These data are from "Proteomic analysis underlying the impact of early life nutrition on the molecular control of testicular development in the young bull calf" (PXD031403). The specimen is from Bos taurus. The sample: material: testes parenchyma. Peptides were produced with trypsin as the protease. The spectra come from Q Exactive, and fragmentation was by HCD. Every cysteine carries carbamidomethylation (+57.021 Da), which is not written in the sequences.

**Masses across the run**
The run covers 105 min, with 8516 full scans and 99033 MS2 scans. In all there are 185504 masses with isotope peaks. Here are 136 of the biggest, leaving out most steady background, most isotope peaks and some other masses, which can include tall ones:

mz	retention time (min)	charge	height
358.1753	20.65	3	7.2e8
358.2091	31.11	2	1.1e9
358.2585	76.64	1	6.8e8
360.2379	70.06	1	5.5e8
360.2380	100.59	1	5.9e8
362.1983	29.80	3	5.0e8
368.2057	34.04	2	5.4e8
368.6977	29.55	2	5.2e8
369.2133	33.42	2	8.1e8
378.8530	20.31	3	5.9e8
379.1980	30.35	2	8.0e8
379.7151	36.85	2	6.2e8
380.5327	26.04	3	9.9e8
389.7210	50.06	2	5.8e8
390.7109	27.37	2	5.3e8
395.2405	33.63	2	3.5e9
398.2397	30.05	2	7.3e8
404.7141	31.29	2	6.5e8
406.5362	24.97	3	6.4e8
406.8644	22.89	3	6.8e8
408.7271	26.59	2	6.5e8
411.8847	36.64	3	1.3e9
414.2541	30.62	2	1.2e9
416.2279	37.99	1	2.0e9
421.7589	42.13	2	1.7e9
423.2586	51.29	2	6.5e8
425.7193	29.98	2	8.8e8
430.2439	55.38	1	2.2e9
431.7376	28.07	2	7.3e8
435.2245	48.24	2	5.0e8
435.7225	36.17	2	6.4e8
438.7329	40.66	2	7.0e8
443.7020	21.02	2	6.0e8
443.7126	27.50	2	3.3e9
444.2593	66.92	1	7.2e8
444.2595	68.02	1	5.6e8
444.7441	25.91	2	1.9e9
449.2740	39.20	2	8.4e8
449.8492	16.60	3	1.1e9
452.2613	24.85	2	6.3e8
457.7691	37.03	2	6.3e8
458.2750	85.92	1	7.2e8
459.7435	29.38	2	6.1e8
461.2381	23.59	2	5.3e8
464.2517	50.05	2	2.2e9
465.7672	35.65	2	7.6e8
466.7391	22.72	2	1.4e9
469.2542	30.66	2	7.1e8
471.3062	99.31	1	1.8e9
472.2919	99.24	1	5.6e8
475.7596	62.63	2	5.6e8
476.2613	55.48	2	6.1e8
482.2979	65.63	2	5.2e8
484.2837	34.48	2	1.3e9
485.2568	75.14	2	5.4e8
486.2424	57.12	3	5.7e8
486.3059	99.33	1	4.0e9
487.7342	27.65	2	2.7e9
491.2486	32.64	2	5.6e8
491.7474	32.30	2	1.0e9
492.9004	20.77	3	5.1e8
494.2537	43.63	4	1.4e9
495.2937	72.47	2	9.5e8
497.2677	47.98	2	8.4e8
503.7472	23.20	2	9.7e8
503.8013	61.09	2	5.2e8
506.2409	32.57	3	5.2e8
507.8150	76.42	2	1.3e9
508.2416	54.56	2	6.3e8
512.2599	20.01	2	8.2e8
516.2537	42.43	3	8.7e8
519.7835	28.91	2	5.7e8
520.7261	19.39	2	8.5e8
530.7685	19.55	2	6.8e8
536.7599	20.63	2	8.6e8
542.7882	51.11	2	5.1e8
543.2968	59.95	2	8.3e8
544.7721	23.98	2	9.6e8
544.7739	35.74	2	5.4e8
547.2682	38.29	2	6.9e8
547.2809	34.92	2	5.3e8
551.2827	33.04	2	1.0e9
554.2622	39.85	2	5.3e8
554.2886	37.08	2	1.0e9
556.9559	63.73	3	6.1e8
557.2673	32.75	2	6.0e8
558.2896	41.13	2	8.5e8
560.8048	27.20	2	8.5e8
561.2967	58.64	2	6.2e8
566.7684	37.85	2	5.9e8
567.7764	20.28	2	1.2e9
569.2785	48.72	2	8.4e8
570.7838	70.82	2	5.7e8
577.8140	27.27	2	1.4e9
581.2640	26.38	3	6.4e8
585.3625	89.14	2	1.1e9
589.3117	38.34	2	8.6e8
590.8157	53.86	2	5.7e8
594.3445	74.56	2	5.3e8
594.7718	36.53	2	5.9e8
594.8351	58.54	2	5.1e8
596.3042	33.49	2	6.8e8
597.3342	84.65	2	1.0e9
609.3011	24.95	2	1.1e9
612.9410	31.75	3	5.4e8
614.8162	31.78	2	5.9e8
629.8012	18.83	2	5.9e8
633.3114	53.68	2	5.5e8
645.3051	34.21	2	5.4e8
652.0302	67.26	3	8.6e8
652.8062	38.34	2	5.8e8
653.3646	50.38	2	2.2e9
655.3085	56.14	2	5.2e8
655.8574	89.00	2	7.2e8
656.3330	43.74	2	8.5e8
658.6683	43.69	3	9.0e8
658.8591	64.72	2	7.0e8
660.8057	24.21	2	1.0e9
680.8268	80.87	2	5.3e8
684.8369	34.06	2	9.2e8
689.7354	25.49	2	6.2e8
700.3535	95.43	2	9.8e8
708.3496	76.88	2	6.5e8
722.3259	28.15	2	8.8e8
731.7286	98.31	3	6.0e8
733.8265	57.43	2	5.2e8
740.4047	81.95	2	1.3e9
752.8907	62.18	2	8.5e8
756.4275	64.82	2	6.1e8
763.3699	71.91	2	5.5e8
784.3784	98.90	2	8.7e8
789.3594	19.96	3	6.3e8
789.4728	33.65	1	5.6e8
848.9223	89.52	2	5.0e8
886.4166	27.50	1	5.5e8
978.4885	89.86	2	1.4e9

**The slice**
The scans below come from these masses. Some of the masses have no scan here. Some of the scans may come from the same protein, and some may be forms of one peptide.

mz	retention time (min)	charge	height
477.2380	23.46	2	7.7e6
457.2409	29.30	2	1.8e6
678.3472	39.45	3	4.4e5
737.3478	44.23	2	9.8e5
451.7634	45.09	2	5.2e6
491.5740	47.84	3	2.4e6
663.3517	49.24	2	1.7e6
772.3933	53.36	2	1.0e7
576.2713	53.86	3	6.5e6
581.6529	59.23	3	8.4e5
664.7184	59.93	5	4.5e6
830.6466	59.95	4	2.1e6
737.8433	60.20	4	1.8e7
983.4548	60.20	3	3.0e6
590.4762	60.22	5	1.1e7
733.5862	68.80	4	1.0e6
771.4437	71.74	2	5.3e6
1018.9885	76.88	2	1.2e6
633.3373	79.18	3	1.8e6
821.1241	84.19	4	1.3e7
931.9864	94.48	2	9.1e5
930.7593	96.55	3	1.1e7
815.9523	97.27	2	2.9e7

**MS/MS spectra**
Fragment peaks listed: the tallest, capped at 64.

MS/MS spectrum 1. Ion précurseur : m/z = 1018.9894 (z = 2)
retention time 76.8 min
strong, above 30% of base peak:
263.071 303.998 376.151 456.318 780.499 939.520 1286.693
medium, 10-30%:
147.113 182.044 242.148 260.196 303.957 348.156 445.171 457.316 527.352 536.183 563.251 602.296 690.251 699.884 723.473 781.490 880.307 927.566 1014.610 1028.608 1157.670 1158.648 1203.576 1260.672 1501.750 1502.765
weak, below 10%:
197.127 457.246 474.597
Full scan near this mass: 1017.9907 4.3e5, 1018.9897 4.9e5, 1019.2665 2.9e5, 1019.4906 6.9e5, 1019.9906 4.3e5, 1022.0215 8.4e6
Sequences that fit:
1. DM(ox)LCSQEETFGPVAPVIK - 0.99
Peak identities:
147.11 → y1
260.20 → y2
456.32 → y4
527.35 → y5
723.47 → y7
780.50 → y8
927.57 → y9
1028.61 → y10
1157.67 → y11
1286.69 → y12
263.07 → b2
376.15 → b3
536.18 → b4
880.31 → b7
348.16 → a3
197.13 → internal-PV

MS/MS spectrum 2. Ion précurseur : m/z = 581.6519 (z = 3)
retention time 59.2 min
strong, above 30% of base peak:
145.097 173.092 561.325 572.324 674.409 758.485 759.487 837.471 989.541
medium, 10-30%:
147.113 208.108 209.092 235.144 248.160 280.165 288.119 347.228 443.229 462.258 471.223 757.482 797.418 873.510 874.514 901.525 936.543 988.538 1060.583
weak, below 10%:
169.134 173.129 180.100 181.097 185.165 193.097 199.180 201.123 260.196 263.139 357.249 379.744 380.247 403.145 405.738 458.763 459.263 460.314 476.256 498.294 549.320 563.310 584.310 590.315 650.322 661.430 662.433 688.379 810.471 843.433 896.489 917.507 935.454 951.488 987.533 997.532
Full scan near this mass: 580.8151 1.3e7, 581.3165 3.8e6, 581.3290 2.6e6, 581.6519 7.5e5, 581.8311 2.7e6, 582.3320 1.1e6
Sequences that fit:
1. GIPHSASPVSPDQIPLK - 0.90
Peak identities:
147.11 → y1
260.20 → y2
357.25 → y3
810.47 → y7
405.74 → y7++
650.32 → b7
Likely interfering peptide: QPVYIVDVTK (2+, m/z 581.33): y2 248.16, y3 347.23, y4 462.26, y5 561.33, y6 674.41, y7 837.47, y8 936.54

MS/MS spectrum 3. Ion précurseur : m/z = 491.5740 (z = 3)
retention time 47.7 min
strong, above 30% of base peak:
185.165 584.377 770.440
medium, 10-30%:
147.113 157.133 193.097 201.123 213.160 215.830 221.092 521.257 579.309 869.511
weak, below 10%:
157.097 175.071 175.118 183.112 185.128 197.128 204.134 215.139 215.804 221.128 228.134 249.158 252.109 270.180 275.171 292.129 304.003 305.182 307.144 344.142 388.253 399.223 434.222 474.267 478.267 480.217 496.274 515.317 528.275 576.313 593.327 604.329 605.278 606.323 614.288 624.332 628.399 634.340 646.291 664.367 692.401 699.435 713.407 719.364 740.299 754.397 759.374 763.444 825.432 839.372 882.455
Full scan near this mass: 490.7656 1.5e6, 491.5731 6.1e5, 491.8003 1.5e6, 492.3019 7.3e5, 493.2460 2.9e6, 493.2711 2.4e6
Sequences that fit: no reliable match
A peptide near this m/z would explain some peaks: LVGEPVLGAK (2+, m/z 491.80): y1 147.11, b2 213.16, b3 270.18, y3 275.17, y4 388.25, b4 399.22, b5 496.27, y6 584.38, y8 770.44, y9 869.51

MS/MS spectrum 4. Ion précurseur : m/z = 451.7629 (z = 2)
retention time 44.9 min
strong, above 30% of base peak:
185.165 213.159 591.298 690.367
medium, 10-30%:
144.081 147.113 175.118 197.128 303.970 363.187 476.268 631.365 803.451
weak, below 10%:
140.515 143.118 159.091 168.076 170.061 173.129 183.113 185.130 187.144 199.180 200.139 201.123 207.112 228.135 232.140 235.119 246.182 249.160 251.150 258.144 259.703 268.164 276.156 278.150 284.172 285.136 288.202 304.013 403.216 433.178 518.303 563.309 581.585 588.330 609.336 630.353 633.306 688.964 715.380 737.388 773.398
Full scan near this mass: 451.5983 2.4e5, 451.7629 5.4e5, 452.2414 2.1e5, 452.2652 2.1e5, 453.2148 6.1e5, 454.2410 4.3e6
Sequences that fit:
1. VLVDISEK - 0.99
Peak identities:
147.11 → y1
276.16 → y2
363.19 → y3
476.27 → y4
591.30 → y5
690.37 → y6
803.45 → y7
213.16 → b2
258.14 → y2-H2O
185.17 → a2
173.13 → internal-IS-CO
183.11 → internal-IS-H2O
201.12 → internal-IS

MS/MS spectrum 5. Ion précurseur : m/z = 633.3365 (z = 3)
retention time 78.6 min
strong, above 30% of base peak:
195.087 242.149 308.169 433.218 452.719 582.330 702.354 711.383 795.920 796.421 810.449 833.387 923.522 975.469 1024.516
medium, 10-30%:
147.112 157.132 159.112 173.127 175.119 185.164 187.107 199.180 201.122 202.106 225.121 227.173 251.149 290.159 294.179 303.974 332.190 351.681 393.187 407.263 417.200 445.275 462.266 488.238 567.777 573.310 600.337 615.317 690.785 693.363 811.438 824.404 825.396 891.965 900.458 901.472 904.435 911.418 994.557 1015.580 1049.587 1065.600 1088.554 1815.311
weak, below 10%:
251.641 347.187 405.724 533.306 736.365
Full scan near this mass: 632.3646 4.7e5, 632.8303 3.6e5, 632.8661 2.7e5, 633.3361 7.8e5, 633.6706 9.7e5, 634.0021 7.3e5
Sequences that fit:
1. HGLPPAEMAALVEHINAK - 0.99
Peak identities:
147.11 → y1
332.19 → y3
445.28 → y4
582.33 → y5
711.38 → y6
810.45 → y7
405.72 → y7++
923.52 → y8
462.27 → y8++
994.56 → y9
1065.60 → y10
533.31 → y10++
795.92 → y15++
195.09 → b2
308.17 → b3
251.64 → b5++
573.31 → b6
702.35 → b7
351.68 → b7++
833.39 → b8
417.20 → b8++
904.44 → b9
452.72 → b9++
975.47 → b10
488.24 → b10++
1088.55 → b11
201.12 → y2-NH3
693.36 → y6-H2O
347.19 → y6-H2O++
290.16 → b3-H2O
251.15 → internal-HI
796.42 → y15++ M+1

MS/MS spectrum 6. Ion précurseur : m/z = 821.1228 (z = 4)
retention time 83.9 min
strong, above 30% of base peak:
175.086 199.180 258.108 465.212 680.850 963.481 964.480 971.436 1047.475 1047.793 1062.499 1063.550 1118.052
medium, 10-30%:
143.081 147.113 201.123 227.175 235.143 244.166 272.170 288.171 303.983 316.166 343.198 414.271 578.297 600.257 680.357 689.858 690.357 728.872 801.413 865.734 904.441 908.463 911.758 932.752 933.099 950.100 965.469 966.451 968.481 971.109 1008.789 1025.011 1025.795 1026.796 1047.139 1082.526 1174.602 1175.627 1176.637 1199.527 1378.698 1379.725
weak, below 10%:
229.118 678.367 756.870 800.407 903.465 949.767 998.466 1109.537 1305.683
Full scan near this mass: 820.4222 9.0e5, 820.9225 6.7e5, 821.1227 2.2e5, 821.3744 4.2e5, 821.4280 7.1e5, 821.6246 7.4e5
Sequences that fit:
1. AADLDSDQTATREEFTAFLHPEEFEHM(ox)K - 0.60
Peak identities:
147.11 → y1
1199.53 → y9
600.26 → y9++
932.75 → y23+++
971.11 → y24+++
1008.79 → y25+++
1047.14 → y26+++
143.08 → b2
258.11 → b3
971.44 → y24+++ M+1
1047.48 → y26+++ M+1

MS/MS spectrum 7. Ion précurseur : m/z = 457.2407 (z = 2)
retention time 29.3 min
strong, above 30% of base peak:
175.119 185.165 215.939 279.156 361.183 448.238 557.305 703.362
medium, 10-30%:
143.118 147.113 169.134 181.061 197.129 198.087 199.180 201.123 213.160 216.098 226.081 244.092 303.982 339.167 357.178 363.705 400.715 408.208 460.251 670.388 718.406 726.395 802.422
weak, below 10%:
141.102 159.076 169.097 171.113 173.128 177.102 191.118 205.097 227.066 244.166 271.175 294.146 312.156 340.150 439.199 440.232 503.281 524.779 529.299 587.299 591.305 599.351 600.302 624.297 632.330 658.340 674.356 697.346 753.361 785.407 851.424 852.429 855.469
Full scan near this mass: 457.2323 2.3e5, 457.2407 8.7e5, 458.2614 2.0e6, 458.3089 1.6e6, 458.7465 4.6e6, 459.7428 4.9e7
Sequences that fit:
1. QDLPVGER - 0.99
Peak identities:
175.12 → y1
361.18 → y3
460.25 → y4
557.31 → y5
279.16 → y5++
670.39 → y6
244.09 → b2
357.18 → b3
226.08 → b2-H2O
227.07 → b2-NH3
339.17 → b3-H2O
340.15 → b3-NH3
216.10 → a2
448.24 → parent-H2O++
169.13 → internal-PV-CO
197.13 → internal-PV

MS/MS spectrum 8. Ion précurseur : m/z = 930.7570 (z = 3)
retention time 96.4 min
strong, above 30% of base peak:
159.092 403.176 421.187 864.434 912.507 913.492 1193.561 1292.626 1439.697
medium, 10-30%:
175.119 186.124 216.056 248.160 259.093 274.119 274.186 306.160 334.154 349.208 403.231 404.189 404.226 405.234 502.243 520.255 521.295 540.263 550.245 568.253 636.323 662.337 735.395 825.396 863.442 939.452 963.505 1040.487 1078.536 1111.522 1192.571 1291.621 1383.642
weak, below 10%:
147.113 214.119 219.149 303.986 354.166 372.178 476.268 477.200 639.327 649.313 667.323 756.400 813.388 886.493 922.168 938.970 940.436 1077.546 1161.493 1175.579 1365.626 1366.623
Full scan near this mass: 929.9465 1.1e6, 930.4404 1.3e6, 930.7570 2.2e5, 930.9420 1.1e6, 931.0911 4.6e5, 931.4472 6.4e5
Sequences that fit:
1. EEILDNWNM(ox)FVGSQATNYGEDLTK - 0.99
Peak identities:
147.11 → y1
248.16 → y2
476.27 → y4
662.34 → y6
825.40 → y7
939.45 → y8
1040.49 → y9
1111.52 → y10
1383.64 → y13
259.09 → b2
372.18 → b3
1161.49 → b9
1365.63 → y13-H2O
1366.62 → y13-NH3
354.17 → b3-H2O
159.09 → imm W

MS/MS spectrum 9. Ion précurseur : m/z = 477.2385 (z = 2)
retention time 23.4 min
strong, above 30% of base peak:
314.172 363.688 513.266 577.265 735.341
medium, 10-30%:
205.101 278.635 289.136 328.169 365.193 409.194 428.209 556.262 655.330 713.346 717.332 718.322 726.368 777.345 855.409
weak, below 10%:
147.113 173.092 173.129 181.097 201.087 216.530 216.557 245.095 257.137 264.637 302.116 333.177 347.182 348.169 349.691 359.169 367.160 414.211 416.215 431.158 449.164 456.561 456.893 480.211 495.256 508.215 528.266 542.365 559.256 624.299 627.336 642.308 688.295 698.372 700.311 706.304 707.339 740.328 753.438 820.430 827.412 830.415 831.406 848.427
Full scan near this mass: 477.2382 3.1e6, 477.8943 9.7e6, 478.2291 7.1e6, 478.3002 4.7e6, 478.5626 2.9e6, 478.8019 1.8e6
Sequences that fit: unidentified

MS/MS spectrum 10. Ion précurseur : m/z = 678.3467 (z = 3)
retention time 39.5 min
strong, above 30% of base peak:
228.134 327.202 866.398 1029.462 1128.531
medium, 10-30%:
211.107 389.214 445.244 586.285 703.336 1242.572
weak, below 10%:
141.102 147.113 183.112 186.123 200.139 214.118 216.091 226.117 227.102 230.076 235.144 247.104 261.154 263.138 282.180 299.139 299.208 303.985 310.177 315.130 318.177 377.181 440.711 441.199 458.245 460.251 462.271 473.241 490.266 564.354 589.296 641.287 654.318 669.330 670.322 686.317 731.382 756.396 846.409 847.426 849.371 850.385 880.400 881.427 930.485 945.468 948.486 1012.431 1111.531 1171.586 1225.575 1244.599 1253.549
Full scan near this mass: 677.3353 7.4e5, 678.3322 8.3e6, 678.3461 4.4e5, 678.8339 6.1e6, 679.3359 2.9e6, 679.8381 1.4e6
Sequences that fit:
1. KTDKPAAELQAPEEVAQAH - 0.50
Peak identities:
263.14 → y5++
654.32 → y6
880.40 → y8
440.71 → y8++
228.13 → b4-H2O++
930.49 → b18-H2O++
Likely interfering peptide: INVYYNEAAGNK (2+, m/z 678.33): y1 147.11, y2 261.15, y3 318.18, b3 327.20, y4 389.21, y5 460.25, b4 490.27, y6 589.30, y7 703.34, y8 866.40, y9 1029.46, y10 1128.53, y11 1242.57

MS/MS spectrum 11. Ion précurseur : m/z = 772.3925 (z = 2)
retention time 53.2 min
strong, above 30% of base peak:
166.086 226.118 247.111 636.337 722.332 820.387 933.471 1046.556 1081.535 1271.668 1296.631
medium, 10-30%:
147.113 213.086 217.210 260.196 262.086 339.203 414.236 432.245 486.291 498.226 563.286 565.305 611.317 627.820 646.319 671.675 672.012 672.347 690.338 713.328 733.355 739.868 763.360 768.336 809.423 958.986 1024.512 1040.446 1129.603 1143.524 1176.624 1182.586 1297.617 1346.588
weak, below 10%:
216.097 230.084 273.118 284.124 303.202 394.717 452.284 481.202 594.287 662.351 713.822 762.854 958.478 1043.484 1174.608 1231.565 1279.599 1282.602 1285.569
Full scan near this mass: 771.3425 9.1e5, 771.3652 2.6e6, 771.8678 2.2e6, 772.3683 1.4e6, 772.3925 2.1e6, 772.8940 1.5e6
Sequences that fit:
1. ASNPQILSSCPEIK - 0.99
Peak identities:
147.11 → y1
260.20 → y2
486.29 → y4
646.32 → y5
733.36 → y6
820.39 → y7
933.47 → y8
1046.56 → y9
1174.61 → y10
1271.67 → y11
636.34 → y11++
273.12 → b3
498.23 → b5
611.32 → b6
627.82 → y11-NH3++
481.20 → b5-NH3
594.29 → b6-NH3
339.20 → internal-PQI
452.28 → internal-PQIL

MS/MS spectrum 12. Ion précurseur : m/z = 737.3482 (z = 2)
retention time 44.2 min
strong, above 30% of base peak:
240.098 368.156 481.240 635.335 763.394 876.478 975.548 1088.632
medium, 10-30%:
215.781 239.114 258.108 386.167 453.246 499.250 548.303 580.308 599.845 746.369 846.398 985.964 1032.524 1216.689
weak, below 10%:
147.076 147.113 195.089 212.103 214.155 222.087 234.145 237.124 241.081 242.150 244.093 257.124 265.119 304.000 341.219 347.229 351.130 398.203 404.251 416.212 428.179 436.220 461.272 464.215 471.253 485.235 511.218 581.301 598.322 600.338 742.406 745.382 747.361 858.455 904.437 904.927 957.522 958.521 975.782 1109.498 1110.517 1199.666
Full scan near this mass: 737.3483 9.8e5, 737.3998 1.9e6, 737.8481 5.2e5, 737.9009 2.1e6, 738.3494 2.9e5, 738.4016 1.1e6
Sequences that fit:
1. PSENTVPFGEPGDK - 0.35
Peak identities:
147.11 → y1
416.21 → y4
846.40 → y8
428.18 → b4
398.20 → y4-H2O
511.22 → b5-H2O

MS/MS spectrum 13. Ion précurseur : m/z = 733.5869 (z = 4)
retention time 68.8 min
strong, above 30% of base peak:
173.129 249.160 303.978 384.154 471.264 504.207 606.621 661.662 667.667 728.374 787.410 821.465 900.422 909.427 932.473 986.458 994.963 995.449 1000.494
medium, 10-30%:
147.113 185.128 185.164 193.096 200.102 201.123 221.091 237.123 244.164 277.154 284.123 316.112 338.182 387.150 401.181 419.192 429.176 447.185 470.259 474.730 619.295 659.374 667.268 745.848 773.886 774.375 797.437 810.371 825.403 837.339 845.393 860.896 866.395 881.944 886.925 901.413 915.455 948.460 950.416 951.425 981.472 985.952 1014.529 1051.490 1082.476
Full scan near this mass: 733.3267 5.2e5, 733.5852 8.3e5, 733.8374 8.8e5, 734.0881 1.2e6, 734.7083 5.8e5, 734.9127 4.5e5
Sequences that fit:
1. (pyro)-QATYGYYLGNPTEFQDTSDHHTFKK - 0.99
Peak identities:
147.11 → y1
797.44 → y6
745.85 → y12++
810.37 → y13++
860.90 → y14++
909.43 → y15++
606.62 → y15+++
994.96 → y17++
1051.49 → y18++
284.12 → b3
447.19 → b4
504.21 → b5
667.27 → b6
981.47 → y8-H2O
900.42 → y15-H2O++
985.95 → y17-H2O++
429.18 → b4-H2O
419.19 → a4
384.15 → internal-YGY
986.46 → y17-H2O++ M+1

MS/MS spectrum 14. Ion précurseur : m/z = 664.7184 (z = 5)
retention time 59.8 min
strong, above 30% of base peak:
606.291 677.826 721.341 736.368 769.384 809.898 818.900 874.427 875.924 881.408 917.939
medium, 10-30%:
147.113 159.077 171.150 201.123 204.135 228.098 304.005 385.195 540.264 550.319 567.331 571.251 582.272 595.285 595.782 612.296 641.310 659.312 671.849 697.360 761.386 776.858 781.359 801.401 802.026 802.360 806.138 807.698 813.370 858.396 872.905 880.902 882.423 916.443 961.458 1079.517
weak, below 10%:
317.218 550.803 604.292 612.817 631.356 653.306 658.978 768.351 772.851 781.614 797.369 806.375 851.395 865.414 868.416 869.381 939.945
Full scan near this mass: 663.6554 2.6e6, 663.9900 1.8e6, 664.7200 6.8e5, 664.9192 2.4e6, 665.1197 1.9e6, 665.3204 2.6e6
Sequences that fit:
1. VVRPDSDLGERPAEDNQSFQYDHEAFLGK - 0.99
Peak identities:
147.11 → y1
204.14 → y2
317.22 → y3
1079.52 → y9
540.26 → y9++
604.29 → y10++
677.83 → y11++
721.34 → y12++
813.37 → y21+++
567.33 → b5
769.38 → b7
385.20 → b7++
612.82 → b11++
761.39 → b14++
818.90 → b15++
875.92 → b16++
939.95 → b17++
595.29 → y10-H2O++
595.78 → y10-NH3++
776.86 → y13-NH3++
809.90 → b15-H2O++
171.15 → a2

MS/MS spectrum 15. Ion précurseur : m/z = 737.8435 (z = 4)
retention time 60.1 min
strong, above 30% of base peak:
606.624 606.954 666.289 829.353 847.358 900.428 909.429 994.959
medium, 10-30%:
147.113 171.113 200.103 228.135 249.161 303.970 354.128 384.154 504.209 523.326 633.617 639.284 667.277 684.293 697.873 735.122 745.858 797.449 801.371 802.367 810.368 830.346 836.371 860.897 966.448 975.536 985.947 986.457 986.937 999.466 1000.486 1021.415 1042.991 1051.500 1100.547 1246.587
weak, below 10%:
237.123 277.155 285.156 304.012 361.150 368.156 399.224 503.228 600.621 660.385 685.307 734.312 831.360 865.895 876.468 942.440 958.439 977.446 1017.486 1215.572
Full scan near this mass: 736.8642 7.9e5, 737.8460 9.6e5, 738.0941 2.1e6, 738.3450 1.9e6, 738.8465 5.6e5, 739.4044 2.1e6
Compared with scan 13, this peptide measures about 17.03 Da heavier. Recurring here: scan 13's y6, y12++, y13++, y14++, y15++, y15+++, y17++ and y18++. Moved by the same mass: that scan's b6 to 684.29.
Sequences that fit:
1. QATYGYYLGNPTEFQDTSDHHTFKK - 0.99
Peak identities:
147.11 → y1
523.33 → y4
660.39 → y5
797.45 → y6
399.22 → y6++
1100.55 → y9
1215.57 → y10
745.86 → y12++
810.37 → y13++
860.90 → y14++
909.43 → y15++
606.62 → y15+++
966.45 → y16++
994.96 → y17++
1051.50 → y18++
200.10 → b2
684.29 → b6
847.36 → b7
1017.49 → b9
801.37 → y13-H2O++
900.43 → y15-H2O++
985.95 → y17-H2O++
986.46 → y17-NH3++
1042.99 → y18-NH3++
503.23 → b5-H2O
504.21 → b5-NH3
666.29 → b6-H2O
667.28 → b6-NH3
829.35 → b7-H2O
830.35 → b7-NH3
942.44 → b8-H2O
999.47 → b9-H2O
171.11 → internal-LG
249.16 → internal-YL-CO
277.16 → internal-YL
285.16 → internal-LGN
384.15 → internal-YGY
606.95 → y15+++ M+1

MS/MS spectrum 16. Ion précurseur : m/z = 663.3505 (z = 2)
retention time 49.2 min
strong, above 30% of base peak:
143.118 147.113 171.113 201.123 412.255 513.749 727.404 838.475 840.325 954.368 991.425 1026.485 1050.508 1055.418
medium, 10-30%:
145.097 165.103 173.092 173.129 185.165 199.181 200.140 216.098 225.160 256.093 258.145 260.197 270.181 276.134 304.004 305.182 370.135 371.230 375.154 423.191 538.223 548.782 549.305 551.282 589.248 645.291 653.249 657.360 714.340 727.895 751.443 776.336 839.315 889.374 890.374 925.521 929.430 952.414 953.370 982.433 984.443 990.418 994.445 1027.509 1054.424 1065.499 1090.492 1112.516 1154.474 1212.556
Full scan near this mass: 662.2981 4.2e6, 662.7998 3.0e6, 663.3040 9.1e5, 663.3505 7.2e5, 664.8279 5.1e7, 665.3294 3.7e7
Sequences that fit:
1. TADSISPLEPPAK - 0.90
Peak identities:
147.11 → y1
412.26 → y4
751.44 → y7
838.48 → y8
173.09 → b2
375.15 → b4
200.14 → y2-H2O
201.12 → y2-NH3
145.10 → a2

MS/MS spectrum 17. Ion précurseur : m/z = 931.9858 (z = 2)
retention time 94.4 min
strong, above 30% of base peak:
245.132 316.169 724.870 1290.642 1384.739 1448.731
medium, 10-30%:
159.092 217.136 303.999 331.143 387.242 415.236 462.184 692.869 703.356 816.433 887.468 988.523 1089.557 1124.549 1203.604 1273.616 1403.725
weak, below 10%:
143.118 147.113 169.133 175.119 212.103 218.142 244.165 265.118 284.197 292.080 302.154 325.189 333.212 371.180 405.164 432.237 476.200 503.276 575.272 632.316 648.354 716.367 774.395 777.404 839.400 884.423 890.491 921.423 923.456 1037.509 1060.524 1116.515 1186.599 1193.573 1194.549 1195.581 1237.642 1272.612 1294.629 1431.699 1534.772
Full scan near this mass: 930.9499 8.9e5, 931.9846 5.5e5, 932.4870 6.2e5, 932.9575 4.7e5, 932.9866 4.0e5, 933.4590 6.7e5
Sequences that fit:
1. LMAVPNLSM(ox)LETVDSVK - 0.99
Peak identities:
147.11 → y1
333.21 → y3
648.35 → y6
777.40 → y7
890.49 → y8
1037.51 → y9
1124.55 → y10
1237.64 → y11
1448.73 → y13
724.87 → y13++
774.40 → y14++
245.13 → b2
316.17 → b3
415.24 → b4
1384.74 → y13-CH4SO
1431.70 → y13-NH3
692.87 → y13-CH4SO++
716.37 → y13-NH3++
217.14 → a2
387.24 → a4
923.46 → parent-NH3++
212.10 → internal-PN
302.15 → internal-MAV
325.19 → internal-PNL
Likely interfering peptide: AVCMLSNTTAIAEAWAR (2+, m/z 932.96): y1 175.12, b3 331.14, y3 432.24, b4 462.18, y4 503.28, b5 575.27, y5 632.32, y6 703.36, y7 816.43, y8 887.47, y9 988.52, y11 1203.60, y12 1290.64, y13 1403.73, y14 1534.77

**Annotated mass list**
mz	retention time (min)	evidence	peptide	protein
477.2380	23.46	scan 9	not assigned	-
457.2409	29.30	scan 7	QDLPVGER	SYNRG
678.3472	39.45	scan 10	KTDKPAAELQAPEEVAQAH (uncertain)	PLPBP, if the peptide is right
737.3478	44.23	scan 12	PSENTVPFGEPGDK (only a guess)	SYNRG, if the peptide is right
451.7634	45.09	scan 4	VLVDISEK	PGM3
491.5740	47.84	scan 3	not assigned	-
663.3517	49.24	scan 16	TADSISPLEPPAK	SYNRG
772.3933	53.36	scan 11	ASNPQILSSCPEIK	PLPBP
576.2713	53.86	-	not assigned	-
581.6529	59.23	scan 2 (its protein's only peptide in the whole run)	GIPHSASPVSPDQIPLK	RHBDF2 (rests on one peptide)
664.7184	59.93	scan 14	VVRPDSDLGERPAEDNQSFQYDHEAFLGK	RCN1
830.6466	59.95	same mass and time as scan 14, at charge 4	VVRPDSDLGERPAEDNQSFQYDHEAFLGK	RCN1
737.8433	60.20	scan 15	QATYGYYLGNPTEFQDTSDHHTFKK	RCN1
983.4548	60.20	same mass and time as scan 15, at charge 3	QATYGYYLGNPTEFQDTSDHHTFKK	RCN1
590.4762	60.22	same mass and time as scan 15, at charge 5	QATYGYYLGNPTEFQDTSDHHTFKK	RCN1
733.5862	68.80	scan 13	(pyro)-QATYGYYLGNPTEFQDTSDHHTFKK	RCN1
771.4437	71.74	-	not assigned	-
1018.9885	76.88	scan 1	DM(ox)LCSQEETFGPVAPVIK	ALDH5A1
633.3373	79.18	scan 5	HGLPPAEMAALVEHINAK	PLPBP
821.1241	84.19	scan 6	AADLDSDQTATREEFTAFLHPEEFEHM(ox)K (uncertain)	RCN1, if the peptide is right
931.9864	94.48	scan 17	LMAVPNLSM(ox)LETVDSVK	PLPBP
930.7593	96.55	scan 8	EEILDNWNM(ox)FVGSQATNYGEDLTK	RCN1
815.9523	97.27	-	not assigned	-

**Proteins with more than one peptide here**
- Scans 5, 11 and 17: 3 peptides of Pyridoxal phosphate homeostasis protein (PLPBP, Q3T0G5). These scans cover residues 77-90, 105-121 and 154-171 of its 273 residues. Scan 10 may belong here too.
- Scans 7 and 16: 2 peptides of Synergin gamma (SYNRG, F1MI41). These scans cover residues 645-657 and 1062-1069 of its 1385 residues. Scan 12 may belong here too.
- Scans 8, 13, 14 and 15: 3 peptides of Reticulocalbin-1 (RCN1, G3N2L2). These scans cover residues 38-66, 142-166 and 303-326 of its 331 residues. Scan 6 may belong here too.